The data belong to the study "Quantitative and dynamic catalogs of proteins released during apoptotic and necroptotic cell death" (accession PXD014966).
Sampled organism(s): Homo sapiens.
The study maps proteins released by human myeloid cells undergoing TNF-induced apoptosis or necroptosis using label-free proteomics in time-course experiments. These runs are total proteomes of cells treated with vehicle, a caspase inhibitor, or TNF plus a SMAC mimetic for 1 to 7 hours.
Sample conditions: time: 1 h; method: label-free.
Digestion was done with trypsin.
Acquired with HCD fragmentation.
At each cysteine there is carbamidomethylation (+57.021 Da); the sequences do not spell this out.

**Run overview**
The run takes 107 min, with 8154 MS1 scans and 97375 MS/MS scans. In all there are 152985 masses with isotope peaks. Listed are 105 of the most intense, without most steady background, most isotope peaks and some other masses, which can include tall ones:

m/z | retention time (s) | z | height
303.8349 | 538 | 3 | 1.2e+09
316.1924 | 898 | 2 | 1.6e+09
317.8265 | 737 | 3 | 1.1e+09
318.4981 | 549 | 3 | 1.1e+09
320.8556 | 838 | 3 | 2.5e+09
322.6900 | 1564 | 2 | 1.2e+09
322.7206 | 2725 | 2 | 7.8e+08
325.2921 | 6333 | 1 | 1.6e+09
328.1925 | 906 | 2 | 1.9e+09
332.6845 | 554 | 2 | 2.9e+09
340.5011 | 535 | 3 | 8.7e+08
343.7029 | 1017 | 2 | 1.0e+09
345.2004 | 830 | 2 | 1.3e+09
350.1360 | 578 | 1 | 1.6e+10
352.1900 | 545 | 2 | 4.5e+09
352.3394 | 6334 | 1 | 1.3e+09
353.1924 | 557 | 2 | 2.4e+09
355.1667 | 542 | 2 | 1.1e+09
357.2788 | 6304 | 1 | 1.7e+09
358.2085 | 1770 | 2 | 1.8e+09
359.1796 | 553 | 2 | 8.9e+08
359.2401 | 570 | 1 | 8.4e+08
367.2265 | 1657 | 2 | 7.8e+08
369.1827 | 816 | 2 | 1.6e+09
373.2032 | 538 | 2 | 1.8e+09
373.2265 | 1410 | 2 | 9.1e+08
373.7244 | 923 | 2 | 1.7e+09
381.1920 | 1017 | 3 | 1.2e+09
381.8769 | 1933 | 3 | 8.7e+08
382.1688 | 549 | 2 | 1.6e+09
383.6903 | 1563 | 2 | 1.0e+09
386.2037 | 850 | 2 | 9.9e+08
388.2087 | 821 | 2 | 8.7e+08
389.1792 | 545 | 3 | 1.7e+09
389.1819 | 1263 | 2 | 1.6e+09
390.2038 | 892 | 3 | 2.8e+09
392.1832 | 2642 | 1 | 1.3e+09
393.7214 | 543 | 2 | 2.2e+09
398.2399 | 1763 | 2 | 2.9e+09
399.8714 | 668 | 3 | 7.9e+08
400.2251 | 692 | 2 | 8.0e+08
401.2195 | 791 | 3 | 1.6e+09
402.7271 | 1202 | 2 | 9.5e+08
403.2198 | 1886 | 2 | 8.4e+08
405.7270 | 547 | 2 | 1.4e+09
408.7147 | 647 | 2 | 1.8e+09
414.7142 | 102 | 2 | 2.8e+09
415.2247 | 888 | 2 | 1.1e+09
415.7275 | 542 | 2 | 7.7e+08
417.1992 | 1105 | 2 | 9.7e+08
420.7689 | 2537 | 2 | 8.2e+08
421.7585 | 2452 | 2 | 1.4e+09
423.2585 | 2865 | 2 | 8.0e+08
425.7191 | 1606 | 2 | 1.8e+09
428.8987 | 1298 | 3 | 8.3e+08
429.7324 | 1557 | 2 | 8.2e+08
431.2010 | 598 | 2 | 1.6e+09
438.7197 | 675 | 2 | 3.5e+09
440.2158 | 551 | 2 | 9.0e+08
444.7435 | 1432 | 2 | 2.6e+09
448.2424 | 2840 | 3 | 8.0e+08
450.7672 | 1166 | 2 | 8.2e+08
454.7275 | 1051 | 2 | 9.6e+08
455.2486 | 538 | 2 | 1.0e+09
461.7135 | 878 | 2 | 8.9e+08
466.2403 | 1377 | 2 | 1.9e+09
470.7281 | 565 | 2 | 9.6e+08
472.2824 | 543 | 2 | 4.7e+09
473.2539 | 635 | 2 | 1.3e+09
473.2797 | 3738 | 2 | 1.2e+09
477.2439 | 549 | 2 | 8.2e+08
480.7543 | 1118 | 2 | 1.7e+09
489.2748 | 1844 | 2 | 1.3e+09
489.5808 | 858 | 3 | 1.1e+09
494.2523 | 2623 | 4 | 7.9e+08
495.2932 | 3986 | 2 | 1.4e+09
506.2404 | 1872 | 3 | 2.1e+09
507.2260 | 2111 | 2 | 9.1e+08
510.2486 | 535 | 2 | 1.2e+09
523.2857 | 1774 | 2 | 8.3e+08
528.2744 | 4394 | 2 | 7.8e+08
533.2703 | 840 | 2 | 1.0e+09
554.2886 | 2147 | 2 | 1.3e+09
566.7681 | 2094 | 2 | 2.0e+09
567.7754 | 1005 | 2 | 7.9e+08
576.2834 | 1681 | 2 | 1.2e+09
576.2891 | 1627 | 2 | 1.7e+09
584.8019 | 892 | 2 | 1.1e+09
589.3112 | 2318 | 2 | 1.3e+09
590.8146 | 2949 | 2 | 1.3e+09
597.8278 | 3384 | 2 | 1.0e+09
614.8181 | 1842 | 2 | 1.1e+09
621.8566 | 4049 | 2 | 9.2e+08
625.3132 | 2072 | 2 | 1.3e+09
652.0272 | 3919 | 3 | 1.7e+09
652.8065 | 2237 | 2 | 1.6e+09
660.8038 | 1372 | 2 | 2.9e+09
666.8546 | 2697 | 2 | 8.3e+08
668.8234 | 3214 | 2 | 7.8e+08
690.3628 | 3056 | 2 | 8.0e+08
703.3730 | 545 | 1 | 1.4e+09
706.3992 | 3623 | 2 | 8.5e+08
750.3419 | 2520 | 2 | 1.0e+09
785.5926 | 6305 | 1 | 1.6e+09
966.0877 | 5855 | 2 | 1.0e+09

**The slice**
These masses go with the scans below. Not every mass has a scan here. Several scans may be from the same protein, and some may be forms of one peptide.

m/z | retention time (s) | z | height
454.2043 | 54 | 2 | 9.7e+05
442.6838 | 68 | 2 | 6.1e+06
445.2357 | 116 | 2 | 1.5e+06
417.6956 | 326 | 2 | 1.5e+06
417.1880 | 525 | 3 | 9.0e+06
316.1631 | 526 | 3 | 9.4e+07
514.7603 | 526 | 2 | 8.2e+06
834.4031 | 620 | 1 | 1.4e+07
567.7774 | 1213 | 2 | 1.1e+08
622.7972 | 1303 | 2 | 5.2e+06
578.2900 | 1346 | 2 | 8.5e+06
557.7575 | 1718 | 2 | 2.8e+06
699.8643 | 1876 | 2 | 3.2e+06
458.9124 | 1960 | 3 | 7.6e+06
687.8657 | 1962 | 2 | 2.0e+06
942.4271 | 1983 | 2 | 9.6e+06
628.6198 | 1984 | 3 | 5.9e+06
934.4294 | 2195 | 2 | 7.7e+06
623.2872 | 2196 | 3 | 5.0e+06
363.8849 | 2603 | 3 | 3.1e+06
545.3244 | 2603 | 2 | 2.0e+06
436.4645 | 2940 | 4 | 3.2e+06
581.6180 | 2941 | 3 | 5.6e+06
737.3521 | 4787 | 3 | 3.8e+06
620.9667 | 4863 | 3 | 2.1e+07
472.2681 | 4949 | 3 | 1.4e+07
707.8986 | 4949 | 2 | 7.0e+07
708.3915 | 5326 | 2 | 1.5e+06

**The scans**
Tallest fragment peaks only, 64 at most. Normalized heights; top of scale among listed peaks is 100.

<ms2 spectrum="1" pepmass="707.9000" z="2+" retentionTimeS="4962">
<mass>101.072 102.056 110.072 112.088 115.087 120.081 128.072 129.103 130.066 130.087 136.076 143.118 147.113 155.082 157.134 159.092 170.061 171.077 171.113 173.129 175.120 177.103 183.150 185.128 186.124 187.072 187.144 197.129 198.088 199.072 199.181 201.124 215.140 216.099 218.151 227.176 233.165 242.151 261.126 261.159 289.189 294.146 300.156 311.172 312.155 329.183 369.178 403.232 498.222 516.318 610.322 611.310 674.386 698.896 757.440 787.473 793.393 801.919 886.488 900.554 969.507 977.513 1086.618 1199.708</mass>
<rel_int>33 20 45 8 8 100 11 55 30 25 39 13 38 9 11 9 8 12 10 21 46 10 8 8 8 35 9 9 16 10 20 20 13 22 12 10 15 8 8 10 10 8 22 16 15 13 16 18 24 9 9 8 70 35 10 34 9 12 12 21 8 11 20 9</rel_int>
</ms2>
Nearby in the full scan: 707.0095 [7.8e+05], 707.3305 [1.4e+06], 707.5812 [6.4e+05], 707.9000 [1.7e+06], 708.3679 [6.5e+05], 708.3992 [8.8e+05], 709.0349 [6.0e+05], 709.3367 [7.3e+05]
Fragment matches: 101.07 a1, 102.06 E immonium, 129.10 y1-H2O, 130.09 y1-NH3, 143.12 internal LG-CO, 147.11 y1, 171.11 internal LG, 187.07 internal GE, 187.14 internal TL-CO, 197.13 internal TL-H2O, 198.09 b2-H2O, 199.07 b2-NH3, 199.18 internal LI-CO, 201.12 y2-NH3, 215.14 internal TL, 216.10 b2, 218.15 y2, 227.18 internal LI, 289.19 y3, 300.16 internal LGE, 311.17 b3-H2O, 312.16 b3-NH3, 329.18 b3, 369.18 b4-NH3, 403.23 y4, 498.22 b5-NH3, 516.32 y5, 610.32 b6-H2O, 611.31 b6-NH3, 674.39 y7, 698.90 p-H2O^2+, 787.47 y8, 900.55 y9, 1086.62 y11, 1199.71 y12
Possible sequences: {"QSLGELIGTLNAAK": "very strong"}
From: Triosephosphate isomerase (TPI1, P60174)

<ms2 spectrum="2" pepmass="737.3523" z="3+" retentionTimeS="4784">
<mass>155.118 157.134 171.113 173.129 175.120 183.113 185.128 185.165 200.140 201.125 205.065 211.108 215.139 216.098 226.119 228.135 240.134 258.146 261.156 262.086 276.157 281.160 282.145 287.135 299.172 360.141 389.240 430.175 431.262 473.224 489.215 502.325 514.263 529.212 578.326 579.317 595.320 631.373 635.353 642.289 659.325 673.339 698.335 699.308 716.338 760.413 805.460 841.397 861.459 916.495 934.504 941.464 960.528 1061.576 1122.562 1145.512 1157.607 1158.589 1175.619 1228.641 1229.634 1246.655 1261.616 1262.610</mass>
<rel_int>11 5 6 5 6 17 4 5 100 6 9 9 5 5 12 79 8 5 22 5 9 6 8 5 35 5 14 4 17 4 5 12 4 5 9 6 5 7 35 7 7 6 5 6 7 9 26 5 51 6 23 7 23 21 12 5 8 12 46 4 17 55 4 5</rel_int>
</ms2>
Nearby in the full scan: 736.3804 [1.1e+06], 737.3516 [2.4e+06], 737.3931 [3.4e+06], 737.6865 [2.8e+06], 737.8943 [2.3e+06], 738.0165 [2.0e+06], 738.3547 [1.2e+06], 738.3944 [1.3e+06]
Fragment matches: 171.11 b2, 200.14 a3, 205.07 internal GM(ox), 226.12 internal GPA, 228.14 b3, 261.16 y2, 262.09 internal GM(ox)G, 430.18 internal PAGM(ox)G, 431.26 y4, 529.21 b6-NH3, 578.33 y5, 595.32 b7-CH4SO, 635.35 y6, 642.29 b7-NH3, 659.33 b7, 698.34 b8-H2O, 699.31 b8-NH3, 716.34 b8, 805.46 y8, 916.50 y9-H2O, 934.50 y9, 1122.56 y11, 1145.51 b13
Possible sequences: {"GIGM(ox)GNIGPAGM(ox)GMEGIGFGINK": "very strong"}
From: Heterogeneous nuclear ribonucleoprotein M (HNRNPM, P52272)
Probably co-isolated: NLANTVTEEILEK, charge 2, m/z 737.39; its peaks: 276.16 y2, 299.17 b3, 389.24 y3, 502.33 y4, 514.26 b5, 760.41 y6, 861.46 y7, 960.53 y8, 1061.58 y9, 1175.62 y10, 1246.66 y11

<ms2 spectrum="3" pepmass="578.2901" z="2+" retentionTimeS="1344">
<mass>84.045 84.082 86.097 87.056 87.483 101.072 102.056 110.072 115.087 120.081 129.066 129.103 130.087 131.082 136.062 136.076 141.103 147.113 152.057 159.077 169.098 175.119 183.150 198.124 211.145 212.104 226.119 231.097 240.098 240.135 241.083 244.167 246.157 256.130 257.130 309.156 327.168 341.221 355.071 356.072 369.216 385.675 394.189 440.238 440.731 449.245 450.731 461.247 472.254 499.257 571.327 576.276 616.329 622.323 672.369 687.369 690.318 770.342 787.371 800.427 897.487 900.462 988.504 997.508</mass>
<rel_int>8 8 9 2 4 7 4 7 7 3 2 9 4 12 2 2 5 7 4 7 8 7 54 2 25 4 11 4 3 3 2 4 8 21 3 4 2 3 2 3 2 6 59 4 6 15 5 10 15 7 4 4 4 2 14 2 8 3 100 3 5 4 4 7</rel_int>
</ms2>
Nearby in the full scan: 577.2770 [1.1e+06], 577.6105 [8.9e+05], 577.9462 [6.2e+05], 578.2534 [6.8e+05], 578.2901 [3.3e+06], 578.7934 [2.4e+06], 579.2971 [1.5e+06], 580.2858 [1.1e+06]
Fragment matches: 84.05 Q-NH3 immonium, 86.10 L/I immonium, 87.06 N immonium, 101.07 Q immonium, 131.08 a2, 141.10 internal AP-CO, 159.08 b2, 169.10 internal AP, 175.12 y1, 183.15 internal PL-CO, 211.15 internal PL, 212.10 internal PN, 246.16 y2, 256.13 b3, 341.22 a4, 369.22 b4, 385.68 y7-NH3^2+, 394.19 y7^2+, 450.73 y8^2+, 461.25 y4, 499.26 y9^2+, 576.28 y5, 690.32 y6, 770.34 y7-NH3, 787.37 y7, 900.46 y8, 997.51 y9
Possible sequences: {"SAPLPNDSQAR": "very strong"}
From: Phosphatidylinositol 5-phosphate 4-kinase type-2 alpha (PIP4K2A, P48426)

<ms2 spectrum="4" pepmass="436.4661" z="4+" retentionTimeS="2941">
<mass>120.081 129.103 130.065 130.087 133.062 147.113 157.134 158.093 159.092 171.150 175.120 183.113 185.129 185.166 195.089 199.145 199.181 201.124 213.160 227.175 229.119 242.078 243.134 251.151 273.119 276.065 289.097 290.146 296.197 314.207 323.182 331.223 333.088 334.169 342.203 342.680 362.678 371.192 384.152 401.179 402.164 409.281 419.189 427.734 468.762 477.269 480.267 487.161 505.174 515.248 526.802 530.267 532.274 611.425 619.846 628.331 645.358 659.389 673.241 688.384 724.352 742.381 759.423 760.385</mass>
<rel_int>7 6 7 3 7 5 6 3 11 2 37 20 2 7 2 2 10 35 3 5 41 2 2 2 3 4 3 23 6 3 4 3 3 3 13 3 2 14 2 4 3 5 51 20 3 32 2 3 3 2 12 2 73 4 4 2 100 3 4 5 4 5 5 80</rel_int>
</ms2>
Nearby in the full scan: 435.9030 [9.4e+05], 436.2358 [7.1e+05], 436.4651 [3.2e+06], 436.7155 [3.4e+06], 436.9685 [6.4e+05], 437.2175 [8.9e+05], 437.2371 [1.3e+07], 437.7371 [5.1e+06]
Fragment matches: 158.09 y1-NH3, 159.09 W immonium, 175.12 y1, 276.07 b2, 289.10 internal CGA, 331.22 y2, 333.09 b3, 334.17 y5-NH3^2+, 342.68 y5^2+, 362.68 y6-NH3^2+, 371.19 y6^2+, 427.73 y7^2+, 477.27 y8^2+, 487.16 b5-H2O, 505.17 b5, 526.80 y9^2+, 530.27 y4-NH3, 619.85 y10^2+, 673.24 b6-H2O, 724.35 y6-NH3
Possible sequences: {"DCGATWVVLGHSERR": "very strong"}
From: Triosephosphate isomerase (TPI1, P60174)
Probably co-isolated: LDLLEDR, charge 2, m/z 437.24; its peaks: 229.12 b2, 290.15 y2, 342.20 b3, 419.19 y3, 532.27 y4, 645.36 y5, 760.39 y6

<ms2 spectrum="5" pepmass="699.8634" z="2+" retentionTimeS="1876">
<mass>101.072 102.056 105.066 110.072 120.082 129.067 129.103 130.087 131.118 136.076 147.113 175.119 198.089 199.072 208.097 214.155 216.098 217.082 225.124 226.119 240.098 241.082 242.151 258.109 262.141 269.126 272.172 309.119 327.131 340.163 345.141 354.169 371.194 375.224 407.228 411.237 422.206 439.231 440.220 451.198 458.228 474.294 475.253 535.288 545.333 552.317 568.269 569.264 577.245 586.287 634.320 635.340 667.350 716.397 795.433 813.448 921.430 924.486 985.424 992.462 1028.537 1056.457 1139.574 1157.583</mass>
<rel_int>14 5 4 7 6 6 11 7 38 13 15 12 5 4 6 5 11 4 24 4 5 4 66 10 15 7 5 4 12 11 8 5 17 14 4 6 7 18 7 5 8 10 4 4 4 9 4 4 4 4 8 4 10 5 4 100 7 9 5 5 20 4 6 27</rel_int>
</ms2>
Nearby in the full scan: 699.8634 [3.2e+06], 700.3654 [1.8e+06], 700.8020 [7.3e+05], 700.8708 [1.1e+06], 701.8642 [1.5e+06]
Fragment matches: 101.07 Q immonium, 102.06 E immonium, 129.10 y1-H2O, 130.09 y1-NH3, 147.11 y1, 198.09 internal SQ-H2O, 199.07 internal ES-H2O, 214.16 a2, 216.10 internal SQ, 217.08 internal ES, 225.12 b2-NH3, 226.12 internal QP, 240.10 internal QE-H2O, 242.15 b2, 258.11 internal QE, 262.14 y2, 269.13 internal PGN, 327.13 internal QES-H2O, 340.16 internal PGNA, 345.14 internal QES, 354.17 b3-NH3, 371.19 b3, 375.22 y3, 407.23 y8^2+, 439.23 internal PGNAV, 440.22 b4-H2O, 458.23 b4, 474.29 y4, 545.33 y5, 552.32 internal PGNAVI, 568.27 b5-H2O, 569.26 b5-NH3, 586.29 b5, 634.32 y12-H2O^2+, 716.40 y7, 795.43 y8-H2O, 813.45 y8, 924.49 y9-NH3, 1028.54 y10, 1139.57 y11-H2O, 1157.58 y11
Possible sequences: {"LQESQPGNAVIDK": "very strong"}
From: Splicing regulator SDE2 (SDE2, Q6IQ49)

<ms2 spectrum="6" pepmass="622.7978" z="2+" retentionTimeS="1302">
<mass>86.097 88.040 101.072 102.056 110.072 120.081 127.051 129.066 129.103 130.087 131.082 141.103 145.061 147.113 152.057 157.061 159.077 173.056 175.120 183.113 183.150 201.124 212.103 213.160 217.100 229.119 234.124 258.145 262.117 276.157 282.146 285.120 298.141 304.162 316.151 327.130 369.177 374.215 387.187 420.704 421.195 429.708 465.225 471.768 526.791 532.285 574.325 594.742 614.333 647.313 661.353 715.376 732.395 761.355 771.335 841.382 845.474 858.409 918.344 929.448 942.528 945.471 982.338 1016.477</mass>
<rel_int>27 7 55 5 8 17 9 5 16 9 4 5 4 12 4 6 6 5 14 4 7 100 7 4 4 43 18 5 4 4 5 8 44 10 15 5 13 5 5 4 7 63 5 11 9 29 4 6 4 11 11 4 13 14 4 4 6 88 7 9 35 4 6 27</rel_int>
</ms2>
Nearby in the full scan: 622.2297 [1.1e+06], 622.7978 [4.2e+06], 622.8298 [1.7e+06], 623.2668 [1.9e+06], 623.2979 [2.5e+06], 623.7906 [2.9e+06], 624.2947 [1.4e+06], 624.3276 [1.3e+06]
Fragment matches: 86.10 L/I immonium, 88.04 a1, 101.07 Q immonium, 131.08 internal SA-CO, 145.06 internal DG-CO, 159.08 internal SA, 173.06 internal DG, 175.12 y1, 201.12 a2, 212.10 internal PN, 229.12 b2, 298.14 b3-H2O, 316.15 b3, 327.13 internal PND, 369.18 b4-H2O, 374.22 y3, 387.19 b4, 420.70 y8-H2O^2+, 421.20 y8-NH3^2+, 429.71 y8^2+, 465.23 y9^2+, 532.29 y5, 647.31 y6, 761.36 y7, 841.38 y8-NH3, 858.41 y8, 929.45 y9, 1016.48 y10
Possible sequences: {"DISAPNDGTAQR": "very strong"}
From: Tyrosyl-DNA phosphodiesterase 1 (TDP1, Q9NUW8)

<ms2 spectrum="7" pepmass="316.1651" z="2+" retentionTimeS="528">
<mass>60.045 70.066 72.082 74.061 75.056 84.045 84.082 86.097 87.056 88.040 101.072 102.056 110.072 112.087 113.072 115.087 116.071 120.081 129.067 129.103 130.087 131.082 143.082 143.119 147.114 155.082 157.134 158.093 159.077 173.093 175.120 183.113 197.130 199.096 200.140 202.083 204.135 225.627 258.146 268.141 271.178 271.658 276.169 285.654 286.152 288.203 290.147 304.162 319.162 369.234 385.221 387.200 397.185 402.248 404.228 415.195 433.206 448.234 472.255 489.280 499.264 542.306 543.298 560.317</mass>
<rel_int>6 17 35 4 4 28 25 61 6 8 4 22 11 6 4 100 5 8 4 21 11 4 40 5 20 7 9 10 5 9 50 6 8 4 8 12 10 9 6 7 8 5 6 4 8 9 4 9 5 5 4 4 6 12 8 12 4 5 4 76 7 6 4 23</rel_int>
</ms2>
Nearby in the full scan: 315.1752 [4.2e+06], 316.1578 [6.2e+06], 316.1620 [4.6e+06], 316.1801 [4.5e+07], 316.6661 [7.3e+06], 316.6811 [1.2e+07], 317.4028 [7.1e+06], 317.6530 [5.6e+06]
Fragment matches: 60.05 a1, 70.07 P immonium, 84.08 K-NH3 immonium, 129.10 y1-H2O, 130.09 y1-NH3, 131.08 a2, 147.11 y1, 159.08 b2, 204.14 y2, 472.26 y6
Possible sequences: {"SAPGGGGK selected as M+1": "moderate"}
From: LIM and SH3 domain protein 1 (LASP1, Q14847), if the peptide is right

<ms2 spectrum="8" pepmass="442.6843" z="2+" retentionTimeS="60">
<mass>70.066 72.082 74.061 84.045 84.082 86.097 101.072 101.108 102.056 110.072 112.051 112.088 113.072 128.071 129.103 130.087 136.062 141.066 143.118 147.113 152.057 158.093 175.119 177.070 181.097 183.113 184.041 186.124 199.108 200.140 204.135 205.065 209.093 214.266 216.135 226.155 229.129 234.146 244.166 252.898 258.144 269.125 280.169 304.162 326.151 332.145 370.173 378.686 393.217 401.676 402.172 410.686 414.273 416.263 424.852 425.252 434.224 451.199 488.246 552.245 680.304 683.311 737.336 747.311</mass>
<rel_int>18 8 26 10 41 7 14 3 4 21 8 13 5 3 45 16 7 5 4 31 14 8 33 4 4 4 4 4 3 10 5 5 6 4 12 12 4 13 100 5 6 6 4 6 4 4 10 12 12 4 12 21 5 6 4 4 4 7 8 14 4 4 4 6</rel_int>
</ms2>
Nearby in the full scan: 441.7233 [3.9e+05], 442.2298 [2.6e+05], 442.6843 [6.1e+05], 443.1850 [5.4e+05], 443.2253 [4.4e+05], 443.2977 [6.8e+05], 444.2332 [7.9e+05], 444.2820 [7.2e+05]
Fragment matches: 74.06 T immonium, 84.05 E-H2O immonium, 101.07 Q immonium, 102.06 E immonium, 112.09 R-NH3 immonium, 141.07 b2-CH4SO, 158.09 y1-NH3, 175.12 y1, 177.07 a2, 205.07 b2, 269.13 b3-CH4SO, 304.16 y2, 332.15 y5-NH3^2+, 370.17 b4-CH4SO, 410.69 p-CH4SO^2+, 451.20 y3, 488.25 y4-CH4SO, 552.25 y4, 680.30 y5
Possible sequences: {"M(ox)GQTM(ox)ER": "strong"}
From: Heterogeneous nuclear ribonucleoprotein M (HNRNPM, P52272)

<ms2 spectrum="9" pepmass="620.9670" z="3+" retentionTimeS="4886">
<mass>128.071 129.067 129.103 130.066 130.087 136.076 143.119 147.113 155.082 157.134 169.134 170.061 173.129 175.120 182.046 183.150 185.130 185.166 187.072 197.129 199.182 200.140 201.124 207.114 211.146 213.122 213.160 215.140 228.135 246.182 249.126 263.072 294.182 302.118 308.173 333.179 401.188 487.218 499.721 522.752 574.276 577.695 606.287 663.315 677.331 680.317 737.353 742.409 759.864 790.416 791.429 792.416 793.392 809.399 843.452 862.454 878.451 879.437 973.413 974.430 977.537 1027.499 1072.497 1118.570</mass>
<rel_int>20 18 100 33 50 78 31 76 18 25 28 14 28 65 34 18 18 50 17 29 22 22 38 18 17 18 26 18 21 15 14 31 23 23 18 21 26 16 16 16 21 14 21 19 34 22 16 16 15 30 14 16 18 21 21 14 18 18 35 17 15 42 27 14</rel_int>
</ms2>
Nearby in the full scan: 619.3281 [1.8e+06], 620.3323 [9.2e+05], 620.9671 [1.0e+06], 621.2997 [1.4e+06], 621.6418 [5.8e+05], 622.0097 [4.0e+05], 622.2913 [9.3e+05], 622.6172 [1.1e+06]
Fragment matches: 129.10 y1-H2O, 130.09 y1-NH3, 143.12 a2, 147.11 y1, 308.17 b3, 333.18 y3, 606.29 y5, 677.33 y6, 790.42 y7
Possible sequences: {"VAHALAEGLGVIACIGEK + an iron(III) ion in place of three protons (+52.911 Da) (site open)": "weak"}
From: Triosephosphate isomerase (TPI1, P60174), if the peptide is right

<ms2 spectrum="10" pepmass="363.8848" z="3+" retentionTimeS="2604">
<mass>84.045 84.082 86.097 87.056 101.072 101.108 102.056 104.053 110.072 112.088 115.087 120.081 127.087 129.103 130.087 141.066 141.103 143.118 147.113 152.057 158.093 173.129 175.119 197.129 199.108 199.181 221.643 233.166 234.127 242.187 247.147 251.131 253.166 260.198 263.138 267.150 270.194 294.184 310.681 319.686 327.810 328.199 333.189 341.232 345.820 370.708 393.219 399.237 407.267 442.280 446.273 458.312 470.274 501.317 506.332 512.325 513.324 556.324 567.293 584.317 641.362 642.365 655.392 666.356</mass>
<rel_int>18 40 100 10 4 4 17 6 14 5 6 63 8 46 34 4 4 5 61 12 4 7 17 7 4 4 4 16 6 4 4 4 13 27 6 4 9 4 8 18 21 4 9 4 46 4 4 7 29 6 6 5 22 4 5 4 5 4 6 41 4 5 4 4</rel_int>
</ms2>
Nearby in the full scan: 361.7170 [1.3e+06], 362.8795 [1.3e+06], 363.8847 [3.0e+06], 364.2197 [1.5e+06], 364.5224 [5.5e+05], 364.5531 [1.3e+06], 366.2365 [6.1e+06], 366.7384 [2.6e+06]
Fragment matches: 84.05 E-H2O immonium, 84.08 K-NH3 immonium, 86.10 L/I immonium, 87.06 N immonium, 101.11 K immonium, 102.06 E immonium, 112.09 R-NH3 immonium, 120.08 F immonium, 127.09 b2-NH3^2+, 129.10 y1-H2O, 130.09 y1-NH3, 147.11 y1, 242.19 y2-H2O, 247.15 internal VF, 253.17 b2-NH3, 260.20 y2, 270.19 b2, 333.19 b6-H2O^2+, 341.23 b3, 407.27 y3, 442.28 a4, 470.27 b4, 506.33 y4, 556.32 a5, 567.29 b5-NH3, 584.32 b5, 666.36 b6-NH3
Possible sequences: {"LRAENVFLK": "very strong"}
From: Kinesin-like protein KIF15 (KIF15, Q9NS87)

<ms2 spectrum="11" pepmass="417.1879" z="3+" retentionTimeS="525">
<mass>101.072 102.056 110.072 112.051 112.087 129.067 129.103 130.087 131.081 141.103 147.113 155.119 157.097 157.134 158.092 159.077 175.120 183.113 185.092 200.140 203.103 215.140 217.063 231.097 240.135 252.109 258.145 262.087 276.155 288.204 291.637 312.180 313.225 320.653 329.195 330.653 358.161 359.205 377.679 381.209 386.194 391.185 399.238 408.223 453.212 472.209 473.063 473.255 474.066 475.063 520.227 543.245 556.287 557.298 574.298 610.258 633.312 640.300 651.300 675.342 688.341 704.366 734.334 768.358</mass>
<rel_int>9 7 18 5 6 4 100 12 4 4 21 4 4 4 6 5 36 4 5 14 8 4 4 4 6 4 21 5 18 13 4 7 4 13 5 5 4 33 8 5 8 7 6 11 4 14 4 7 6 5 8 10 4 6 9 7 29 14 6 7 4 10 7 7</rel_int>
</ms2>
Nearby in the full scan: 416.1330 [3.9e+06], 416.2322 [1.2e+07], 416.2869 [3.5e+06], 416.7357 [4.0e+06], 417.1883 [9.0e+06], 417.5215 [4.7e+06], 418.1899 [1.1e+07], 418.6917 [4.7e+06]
Fragment matches: 102.06 E immonium, 110.07 H immonium, 112.09 R-NH3 immonium, 158.09 y1-NH3, 175.12 y1, 203.10 a2, 231.10 b2, 240.14 internal APA, 312.18 y2, 320.65 y5^2+, 453.21 y8^2+, 472.21 y3, 543.25 y4, 610.26 b6, 640.30 y5, 768.36 y7
Possible sequences: {"TENHGAPACHR": "very strong"}
From: Tyrosyl-DNA phosphodiesterase 1 (TDP1, Q9NUW8)

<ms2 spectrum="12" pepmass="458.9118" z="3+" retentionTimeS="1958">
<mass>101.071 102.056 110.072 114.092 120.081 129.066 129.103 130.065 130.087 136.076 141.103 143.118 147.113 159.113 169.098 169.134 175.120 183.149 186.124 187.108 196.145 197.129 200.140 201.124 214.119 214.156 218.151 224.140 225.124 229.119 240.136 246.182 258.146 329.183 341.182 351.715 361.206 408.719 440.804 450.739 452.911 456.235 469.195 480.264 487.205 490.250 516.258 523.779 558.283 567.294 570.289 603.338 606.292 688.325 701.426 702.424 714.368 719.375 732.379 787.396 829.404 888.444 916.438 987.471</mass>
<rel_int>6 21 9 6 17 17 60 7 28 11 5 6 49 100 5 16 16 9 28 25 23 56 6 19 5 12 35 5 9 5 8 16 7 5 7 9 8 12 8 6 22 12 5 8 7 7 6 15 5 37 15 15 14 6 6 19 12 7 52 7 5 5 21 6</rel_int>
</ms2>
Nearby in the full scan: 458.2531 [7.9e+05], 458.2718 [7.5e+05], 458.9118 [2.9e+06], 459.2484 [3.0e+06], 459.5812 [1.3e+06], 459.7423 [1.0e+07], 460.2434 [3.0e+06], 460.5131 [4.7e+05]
Fragment matches: 101.07 a1, 102.06 E immonium, 129.10 y1-H2O, 130.09 y1-NH3, 147.11 y1, 200.14 y2-H2O, 201.12 y2-NH3, 214.16 a2, 218.15 y2, 224.14 b2-H2O, 225.12 b2-NH3, 329.18 b3, 452.91 p-H2O^3+, 456.24 b8-H2O^2+, 480.26 y8^2+, 523.78 y9^2+, 558.28 y5-NH3, 567.29 y10^2+, 570.29 b10-H2O^2+, 829.40 y7-NH3
Possible sequences: {"QISSLRDEVEAK": "strong"}
From: Kinesin-1 heavy chain (KIF5B, P33176)

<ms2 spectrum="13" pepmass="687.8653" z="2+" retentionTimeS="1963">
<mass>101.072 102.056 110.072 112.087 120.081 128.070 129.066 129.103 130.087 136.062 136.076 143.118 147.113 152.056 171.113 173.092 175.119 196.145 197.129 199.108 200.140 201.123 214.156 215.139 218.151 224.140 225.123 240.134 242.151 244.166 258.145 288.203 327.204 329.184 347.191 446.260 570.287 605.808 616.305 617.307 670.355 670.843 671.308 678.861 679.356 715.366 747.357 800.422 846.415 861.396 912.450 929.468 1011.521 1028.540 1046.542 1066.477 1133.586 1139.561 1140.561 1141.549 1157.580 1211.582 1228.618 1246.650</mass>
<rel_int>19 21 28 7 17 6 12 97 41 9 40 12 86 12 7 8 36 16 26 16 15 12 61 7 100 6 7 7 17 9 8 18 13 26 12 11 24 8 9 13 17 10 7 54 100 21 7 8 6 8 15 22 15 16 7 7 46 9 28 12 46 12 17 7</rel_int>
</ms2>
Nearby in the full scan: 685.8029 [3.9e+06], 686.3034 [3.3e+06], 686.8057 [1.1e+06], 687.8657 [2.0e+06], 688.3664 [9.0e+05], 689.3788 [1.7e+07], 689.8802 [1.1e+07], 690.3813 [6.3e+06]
The same neutral mass as scan 12, in a different charge state and at about the same time. Recurring here: that scan's b3, y1 and y2.
Fragment matches: 101.07 a1, 102.06 E immonium, 112.09 R-NH3 immonium, 129.10 y1-H2O, 130.09 y1-NH3, 147.11 y1, 200.14 y2-H2O, 201.12 y2-NH3, 214.16 a2, 218.15 y2, 224.14 b2-H2O, 225.12 b2-NH3, 242.15 b2, 329.18 b3, 347.19 y3, 446.26 y4, 570.29 b10-H2O^2+, 605.81 b11-H2O^2+, 678.86 p-H2O^2+, 679.36 p-NH3^2+, 800.42 b7, 912.45 b8-NH3, 929.47 b8, 1011.52 b9-NH3, 1028.54 b9, 1046.54 y9, 1133.59 y10, 1139.56 b10-H2O, 1140.56 b10-NH3, 1157.58 b10, 1211.58 b11-NH3, 1228.62 b11, 1246.65 y11
Possible sequences: {"QISSLRDEVEAK": "very strong"}
From: Kinesin-1 heavy chain (KIF5B, P33176)

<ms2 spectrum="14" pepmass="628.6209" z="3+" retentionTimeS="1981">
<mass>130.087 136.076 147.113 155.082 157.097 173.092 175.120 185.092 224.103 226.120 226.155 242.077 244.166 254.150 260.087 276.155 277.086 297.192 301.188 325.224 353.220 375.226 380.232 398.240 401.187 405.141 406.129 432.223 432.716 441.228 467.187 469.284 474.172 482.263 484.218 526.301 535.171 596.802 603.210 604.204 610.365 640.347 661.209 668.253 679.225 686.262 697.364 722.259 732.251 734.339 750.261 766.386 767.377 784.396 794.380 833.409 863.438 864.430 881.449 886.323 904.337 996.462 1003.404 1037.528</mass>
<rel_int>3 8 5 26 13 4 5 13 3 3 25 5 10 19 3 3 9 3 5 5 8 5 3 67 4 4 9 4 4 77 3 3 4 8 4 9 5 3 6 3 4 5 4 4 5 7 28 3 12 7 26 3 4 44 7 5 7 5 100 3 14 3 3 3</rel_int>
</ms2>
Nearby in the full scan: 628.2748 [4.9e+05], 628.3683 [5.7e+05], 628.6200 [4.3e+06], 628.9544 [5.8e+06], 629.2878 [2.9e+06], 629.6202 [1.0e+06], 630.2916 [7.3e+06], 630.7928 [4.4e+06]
Fragment matches: 130.09 y1-NH3, 147.11 y1, 155.08 internal PG, 157.10 internal GV, 185.09 internal PS, 226.12 internal GAP, 226.16 y2-H2O, 244.17 y2, 254.15 internal PGV, 277.09 b2, 301.19 y3, 380.23 y4-H2O, 398.24 y4, 406.13 b3, 432.22 y10-H2O^2+, 432.72 y10-NH3^2+, 441.23 y10^2+, 484.22 internal PSGNGA, 526.30 y6, 535.17 b4, 640.35 y7, 661.21 b6-H2O, 679.23 b6, 686.26 b7-CH4SO, 697.36 y8, 732.25 b7-H2O, 750.26 b7, 766.39 y9-H2O, 767.38 y9-NH3, 784.40 y9, 863.44 y10-H2O, 864.43 y10-NH3, 881.45 y10, 886.32 b9-H2O, 904.34 b9, 1003.40 b10
Possible sequences: {"M(ox)EEESGAPGVPSGNGAPGPK": "very strong"}
From: Heterogeneous nuclear ribonucleoprotein M (HNRNPM, P52272)

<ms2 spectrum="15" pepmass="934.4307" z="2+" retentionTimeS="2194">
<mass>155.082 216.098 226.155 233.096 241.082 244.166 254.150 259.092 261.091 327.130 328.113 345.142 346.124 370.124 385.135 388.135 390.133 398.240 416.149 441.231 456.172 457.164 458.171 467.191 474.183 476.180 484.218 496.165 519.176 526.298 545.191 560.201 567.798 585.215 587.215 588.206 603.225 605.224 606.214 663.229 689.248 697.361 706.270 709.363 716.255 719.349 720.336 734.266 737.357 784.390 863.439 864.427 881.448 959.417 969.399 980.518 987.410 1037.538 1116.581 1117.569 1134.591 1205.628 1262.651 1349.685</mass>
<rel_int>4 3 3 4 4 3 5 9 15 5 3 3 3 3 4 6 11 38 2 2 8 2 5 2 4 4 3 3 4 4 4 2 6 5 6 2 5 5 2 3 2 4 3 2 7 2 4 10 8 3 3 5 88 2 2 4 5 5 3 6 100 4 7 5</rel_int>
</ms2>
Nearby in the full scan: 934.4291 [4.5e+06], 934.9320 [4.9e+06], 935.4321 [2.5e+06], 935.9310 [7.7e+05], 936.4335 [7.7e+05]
Against scan 14, the neutral mass is about 15.99 Da lighter. Recurring here: scan 14's y2, y4, y6, y8, y9, y10 and y10^2+. Moved by the same mass: scan 14's b2 to 261.09, b3 to 390.13, b4 to 519.18, b6 to 663.23, b7 to 734.27.
Fragment matches: 155.08 internal PG, 216.10 internal SGA, 226.16 y2-H2O, 233.10 a2, 241.08 internal EE-H2O, 244.17 y2, 254.15 internal PGV, 259.09 internal EE, 261.09 b2, 328.11 internal EES-H2O, 345.14 internal ESGA, 346.12 internal EES, 370.12 internal EEE-H2O, 388.14 internal EEE, 390.13 b3, 398.24 y4, 441.23 y10^2+, 484.22 internal PSGNGA, 519.18 b4, 526.30 y6, 567.80 y13^2+, 606.21 b5, 663.23 b6, 697.36 y8, 706.27 a7, 716.26 b7-H2O, 734.27 b7, 784.39 y9, 863.44 y10-H2O, 864.43 y10-NH3, 881.45 y10, 959.42 a10, 969.40 b10-H2O, 980.52 y11, 987.41 b10, 1037.54 y12, 1116.58 y13-H2O, 1117.57 y13-NH3, 1134.59 y13, 1205.63 y14, 1262.65 y15, 1349.69 y16
Possible sequences: {"MEEESGAPGVPSGNGAPGPK": "very strong"}
From: Heterogeneous nuclear ribonucleoprotein M (HNRNPM, P52272)

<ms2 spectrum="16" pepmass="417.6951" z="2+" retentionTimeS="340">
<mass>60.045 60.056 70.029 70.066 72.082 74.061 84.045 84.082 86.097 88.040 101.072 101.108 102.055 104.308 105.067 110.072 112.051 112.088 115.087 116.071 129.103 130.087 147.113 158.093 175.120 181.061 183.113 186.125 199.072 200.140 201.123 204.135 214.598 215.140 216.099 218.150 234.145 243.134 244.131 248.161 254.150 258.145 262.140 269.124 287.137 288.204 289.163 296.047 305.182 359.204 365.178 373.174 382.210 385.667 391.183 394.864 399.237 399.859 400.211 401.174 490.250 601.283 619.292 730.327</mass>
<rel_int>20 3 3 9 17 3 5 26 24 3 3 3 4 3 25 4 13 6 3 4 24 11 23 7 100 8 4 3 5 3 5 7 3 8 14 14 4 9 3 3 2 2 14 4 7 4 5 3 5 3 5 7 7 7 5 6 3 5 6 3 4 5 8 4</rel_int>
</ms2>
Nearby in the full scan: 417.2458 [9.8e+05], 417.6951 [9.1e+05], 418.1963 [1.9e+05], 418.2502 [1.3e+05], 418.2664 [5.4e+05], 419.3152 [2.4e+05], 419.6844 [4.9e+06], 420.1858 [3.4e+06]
Fragment matches: 60.05 a1, 72.08 V immonium, 84.05 E-H2O immonium, 84.08 K-NH3 immonium, 88.04 D immonium, 101.07 Q immonium, 101.11 K immonium, 102.06 E immonium, 129.10 y1-H2O, 130.09 y1-NH3, 147.11 y1, 199.07 b2-NH3, 216.10 b2, 244.13 y2-H2O, 262.14 y2, 365.18 y6-H2O^2+, 373.17 y3-H2O, 391.18 y3, 490.25 y4, 601.28 y5-H2O, 619.29 y5, 730.33 y6-NH3
Possible sequences: {"SQEVEDK": "very strong"}
From: Kinesin-1 heavy chain (KIF5B, P33176) (or a close relative)

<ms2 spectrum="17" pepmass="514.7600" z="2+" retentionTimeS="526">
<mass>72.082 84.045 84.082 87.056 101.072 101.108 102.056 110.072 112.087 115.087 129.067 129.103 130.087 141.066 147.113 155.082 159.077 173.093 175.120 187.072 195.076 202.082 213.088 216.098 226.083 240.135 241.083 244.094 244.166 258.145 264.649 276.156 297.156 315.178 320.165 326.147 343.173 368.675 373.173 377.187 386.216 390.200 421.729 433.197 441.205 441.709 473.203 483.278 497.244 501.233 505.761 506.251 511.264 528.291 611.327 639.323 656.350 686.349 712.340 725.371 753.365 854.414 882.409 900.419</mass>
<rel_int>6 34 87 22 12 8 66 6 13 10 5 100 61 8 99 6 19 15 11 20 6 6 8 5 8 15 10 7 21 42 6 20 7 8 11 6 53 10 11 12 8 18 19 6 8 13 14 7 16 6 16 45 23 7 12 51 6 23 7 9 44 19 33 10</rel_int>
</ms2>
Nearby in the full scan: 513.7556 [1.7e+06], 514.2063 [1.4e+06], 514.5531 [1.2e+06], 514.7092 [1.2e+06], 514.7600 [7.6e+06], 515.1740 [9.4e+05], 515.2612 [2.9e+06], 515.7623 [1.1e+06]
Fragment matches: 84.05 E-H2O immonium, 84.08 K-NH3 immonium, 87.06 N immonium, 101.07 Q immonium, 101.11 K immonium, 102.06 E immonium, 112.09 R-NH3 immonium, 129.10 y1-H2O, 130.09 y1-NH3, 147.11 y1, 159.08 a2, 187.07 b2, 216.10 internal NE-CO, 226.08 internal NE-H2O, 244.09 internal NE, 258.15 y2-H2O, 276.16 y2, 297.16 internal PAQ, 315.18 a3, 320.17 b6^2+, 326.15 b3-NH3, 343.17 b3, 368.68 b7-NH3^2+, 373.17 y3-NH3, 377.19 b7^2+, 390.20 y3, 421.73 y7^2+, 433.20 b8-NH3^2+, 441.71 b8^2+, 501.23 y4-NH3, 505.76 p-H2O^2+, 506.25 p-NH3^2+, 511.26 b5, 611.33 a6, 639.32 b6, 686.35 y6, 725.37 a7, 753.37 b7, 854.41 a8, 882.41 b8
Possible sequences: {"GERPAQNEK": "very strong"}
From: Heterogeneous nuclear ribonucleoprotein M (HNRNPM, P52272)

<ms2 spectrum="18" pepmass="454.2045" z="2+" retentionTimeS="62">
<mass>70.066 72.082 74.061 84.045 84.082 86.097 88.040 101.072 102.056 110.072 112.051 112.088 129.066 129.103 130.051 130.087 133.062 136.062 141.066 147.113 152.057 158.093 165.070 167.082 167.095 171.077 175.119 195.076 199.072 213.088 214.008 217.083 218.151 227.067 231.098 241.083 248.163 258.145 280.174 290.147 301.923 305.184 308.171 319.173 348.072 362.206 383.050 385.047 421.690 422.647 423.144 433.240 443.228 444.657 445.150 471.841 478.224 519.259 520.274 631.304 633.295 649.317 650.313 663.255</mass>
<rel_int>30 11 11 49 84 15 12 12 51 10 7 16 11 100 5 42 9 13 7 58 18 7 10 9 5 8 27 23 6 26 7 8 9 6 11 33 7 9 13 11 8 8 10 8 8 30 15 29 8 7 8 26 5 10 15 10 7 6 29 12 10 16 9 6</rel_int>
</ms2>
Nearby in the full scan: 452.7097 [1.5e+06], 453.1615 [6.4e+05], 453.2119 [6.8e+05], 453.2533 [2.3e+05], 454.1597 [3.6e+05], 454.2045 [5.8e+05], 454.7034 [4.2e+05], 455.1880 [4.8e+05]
Fragment matches: 74.06 T immonium, 84.05 E-H2O immonium, 84.08 K-NH3 immonium, 102.06 a1, 129.10 y1-H2O, 130.09 y1-NH3, 147.11 y1, 231.10 a2, 241.08 b2-H2O, 248.16 y2, 305.18 y3, 362.21 y4, 433.24 y5, 520.27 y6, 631.30 y7-H2O, 649.32 y7
Possible sequences: {"EEESAGGTK": "very strong"}
From: NEDD8-conjugating enzyme Ubc12 (UBE2M, P61081)

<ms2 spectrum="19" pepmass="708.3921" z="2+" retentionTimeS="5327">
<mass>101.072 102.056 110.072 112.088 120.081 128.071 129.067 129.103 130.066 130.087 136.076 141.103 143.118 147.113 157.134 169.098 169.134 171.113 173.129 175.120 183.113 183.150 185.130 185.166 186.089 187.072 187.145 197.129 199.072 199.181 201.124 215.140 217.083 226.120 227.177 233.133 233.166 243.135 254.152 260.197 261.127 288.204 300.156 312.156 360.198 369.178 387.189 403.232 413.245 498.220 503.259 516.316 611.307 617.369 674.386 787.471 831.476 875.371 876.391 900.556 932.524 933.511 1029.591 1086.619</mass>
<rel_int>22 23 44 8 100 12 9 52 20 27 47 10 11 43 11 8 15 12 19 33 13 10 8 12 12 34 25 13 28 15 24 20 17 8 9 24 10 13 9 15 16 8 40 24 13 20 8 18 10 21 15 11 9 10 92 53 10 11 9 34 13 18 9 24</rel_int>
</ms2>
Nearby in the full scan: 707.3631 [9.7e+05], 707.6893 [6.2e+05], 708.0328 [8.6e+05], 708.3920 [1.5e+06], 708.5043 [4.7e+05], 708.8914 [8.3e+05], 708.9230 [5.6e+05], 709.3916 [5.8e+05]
Against scan 1, the neutral mass is about 0.98 Da heavier. Shared peaks include that scan's y1, y4, y5, y7, y8, y9 and y11. Shifted by that mass: scan 1's b2 to 217.08.
Fragment matches: 102.06 a1, 129.10 y1-H2O, 130.09 y1-NH3, 147.11 y1, 199.07 b2-H2O, 201.12 y2-NH3, 217.08 b2, 300.16 internal LGE, 312.16 b3-H2O, 369.18 b4-H2O, 387.19 b4, 403.23 y4, 498.22 b5-H2O, 516.32 y5, 611.31 b6-H2O, 617.37 y6, 674.39 y7, 787.47 y8, 900.56 y9, 1029.59 y10, 1086.62 y11
Possible sequences: {"Q(deam)SLGELIGTLNAAK": "very strong"}
From: Triosephosphate isomerase (TPI1, P60174)

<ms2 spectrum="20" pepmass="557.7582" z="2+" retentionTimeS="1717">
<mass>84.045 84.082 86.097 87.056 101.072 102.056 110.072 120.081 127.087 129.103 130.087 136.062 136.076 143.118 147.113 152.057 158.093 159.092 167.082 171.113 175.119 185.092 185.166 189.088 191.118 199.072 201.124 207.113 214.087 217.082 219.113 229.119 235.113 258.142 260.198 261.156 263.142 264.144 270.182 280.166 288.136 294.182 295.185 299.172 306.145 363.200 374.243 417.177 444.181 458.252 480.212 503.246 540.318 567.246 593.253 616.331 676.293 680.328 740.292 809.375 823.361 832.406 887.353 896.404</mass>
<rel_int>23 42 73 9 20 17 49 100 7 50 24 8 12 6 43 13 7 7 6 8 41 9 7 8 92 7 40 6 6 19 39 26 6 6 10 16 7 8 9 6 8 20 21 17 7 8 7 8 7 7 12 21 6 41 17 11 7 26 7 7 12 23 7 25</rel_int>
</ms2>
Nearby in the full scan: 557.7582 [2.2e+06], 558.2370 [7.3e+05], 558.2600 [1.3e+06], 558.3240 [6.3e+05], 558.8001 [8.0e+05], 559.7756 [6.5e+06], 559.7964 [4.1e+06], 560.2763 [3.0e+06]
Fragment matches: 84.05 E-H2O immonium, 84.08 K-NH3 immonium, 86.10 L/I immonium, 102.06 E immonium, 120.08 F immonium, 129.10 y1-H2O, 130.09 y1-NH3, 147.11 y1, 189.09 internal SE-CO, 191.12 a2, 199.07 internal SE-H2O, 201.12 internal IS, 217.08 internal SE, 219.11 b2, 258.14 y2-H2O, 288.14 b3-H2O, 306.15 b3, 417.18 b4-H2O, 480.21 y4, 503.25 y5-CH4SO, 567.25 y5, 616.33 y6-CH4SO, 680.33 y6, 809.38 y7, 832.41 y8-CH4SO, 896.40 y8
Possible sequences: {"AFSEISGM(ox)EK": "very strong"}
From: Kinesin-like protein KIF15 (KIF15, Q9NS87)

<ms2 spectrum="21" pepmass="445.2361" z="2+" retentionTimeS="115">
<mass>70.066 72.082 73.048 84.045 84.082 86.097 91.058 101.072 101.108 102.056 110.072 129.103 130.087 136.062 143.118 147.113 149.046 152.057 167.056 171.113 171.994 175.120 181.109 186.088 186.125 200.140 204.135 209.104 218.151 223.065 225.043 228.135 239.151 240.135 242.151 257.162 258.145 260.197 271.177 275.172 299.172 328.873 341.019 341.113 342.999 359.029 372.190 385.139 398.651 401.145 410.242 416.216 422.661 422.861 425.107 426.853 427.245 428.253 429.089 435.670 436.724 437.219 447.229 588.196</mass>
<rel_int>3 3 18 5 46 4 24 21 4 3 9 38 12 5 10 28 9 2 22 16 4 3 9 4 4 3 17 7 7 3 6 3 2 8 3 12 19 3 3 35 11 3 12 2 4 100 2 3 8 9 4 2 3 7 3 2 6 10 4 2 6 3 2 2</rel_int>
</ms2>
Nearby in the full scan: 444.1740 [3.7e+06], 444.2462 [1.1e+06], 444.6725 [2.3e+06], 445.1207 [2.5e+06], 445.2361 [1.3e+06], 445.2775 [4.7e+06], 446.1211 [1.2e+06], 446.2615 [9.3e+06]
Fragment matches: 72.08 V immonium, 84.05 E-H2O immonium, 84.08 K-NH3 immonium, 101.07 Q immonium, 101.11 a1, 102.06 E immonium, 129.10 y1-H2O, 130.09 y1-NH3, 147.11 y1, 240.14 b2-H2O, 257.16 y2-H2O, 258.15 b2, 275.17 y2, 436.72 p-NH3^2+
Possible sequences: {"KEEVEQK": "strong"}
From: Kinesin-like protein KIF15 (KIF15, Q9NS87)

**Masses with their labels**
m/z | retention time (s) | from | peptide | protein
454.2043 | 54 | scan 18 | EEESAGGTK | UBE2M
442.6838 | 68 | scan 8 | M(ox)GQTM(ox)ER | HNRNPM
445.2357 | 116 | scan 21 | KEEVEQK | KIF15
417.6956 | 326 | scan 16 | SQEVEDK | KIF5B (or a close relative)
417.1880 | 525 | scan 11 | TENHGAPACHR | TDP1
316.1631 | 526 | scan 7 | SAPGGGGK selected as M+1 (uncertain) | LASP1, if the peptide is right
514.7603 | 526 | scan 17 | GERPAQNEK | HNRNPM
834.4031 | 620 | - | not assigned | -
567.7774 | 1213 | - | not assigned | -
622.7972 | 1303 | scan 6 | DISAPNDGTAQR | TDP1
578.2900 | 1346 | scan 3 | SAPLPNDSQAR | PIP4K2A
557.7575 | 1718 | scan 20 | AFSEISGM(ox)EK | KIF15
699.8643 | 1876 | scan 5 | LQESQPGNAVIDK | SDE2
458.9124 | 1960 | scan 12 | QISSLRDEVEAK | KIF5B
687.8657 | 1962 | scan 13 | QISSLRDEVEAK | KIF5B
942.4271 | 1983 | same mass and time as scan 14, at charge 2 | M(ox)EEESGAPGVPSGNGAPGPK | HNRNPM
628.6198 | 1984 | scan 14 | M(ox)EEESGAPGVPSGNGAPGPK | HNRNPM
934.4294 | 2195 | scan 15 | MEEESGAPGVPSGNGAPGPK | HNRNPM
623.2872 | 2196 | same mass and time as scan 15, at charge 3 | MEEESGAPGVPSGNGAPGPK | HNRNPM
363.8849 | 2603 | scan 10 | LRAENVFLK | KIF15
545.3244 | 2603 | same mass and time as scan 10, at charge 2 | LRAENVFLK | KIF15
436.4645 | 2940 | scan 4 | DCGATWVVLGHSERR | TPI1
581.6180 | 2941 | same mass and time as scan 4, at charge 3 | DCGATWVVLGHSERR | TPI1
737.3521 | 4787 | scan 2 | GIGM(ox)GNIGPAGM(ox)GMEGIGFGINK | HNRNPM
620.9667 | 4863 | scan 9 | VAHALAEGLGVIACIGEK with an iron(III) ion in place of three protons (+52.911 Da) (unlocalised) (only a guess) | TPI1, if the peptide is right
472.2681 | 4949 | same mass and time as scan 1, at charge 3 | QSLGELIGTLNAAK | TPI1
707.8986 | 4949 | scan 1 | QSLGELIGTLNAAK | TPI1
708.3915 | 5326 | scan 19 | Q(deam)SLGELIGTLNAAK | TPI1

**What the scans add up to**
- Scans 1, 4 and 19: 2 peptides of Triosephosphate isomerase (TPI1, P60174). These scans cover residues 20-33 and 86-100 of its 249 residues. Scan 9 may belong here too.
- Scans 2, 8, 14, 15 and 17: 4 peptides of Heterogeneous nuclear ribonucleoprotein M (HNRNPM, P52272). These scans cover residues 18-37, 40-48, 323-345 and 472-478 of its 730 residues.
- Scans 6 and 11: 2 peptides of Tyrosyl-DNA phosphodiesterase 1 (TDP1, Q9NUW8). These scans cover residues 115-137 of its 608 residues.
- Scans 10, 20 and 21: 3 peptides of Kinesin-like protein KIF15 (KIF15, Q9NS87). These scans cover residues 550-559, 1111-1117 and 1373-1381 of its 1388 residues.
- Scans 12, 13 and 16: 2 peptides of Kinesin-1 heavy chain (KIF5B, P33176). These scans cover residues 506-512 and 715-726 of its 963 residues. 1 of the peptides could also come from a close relative.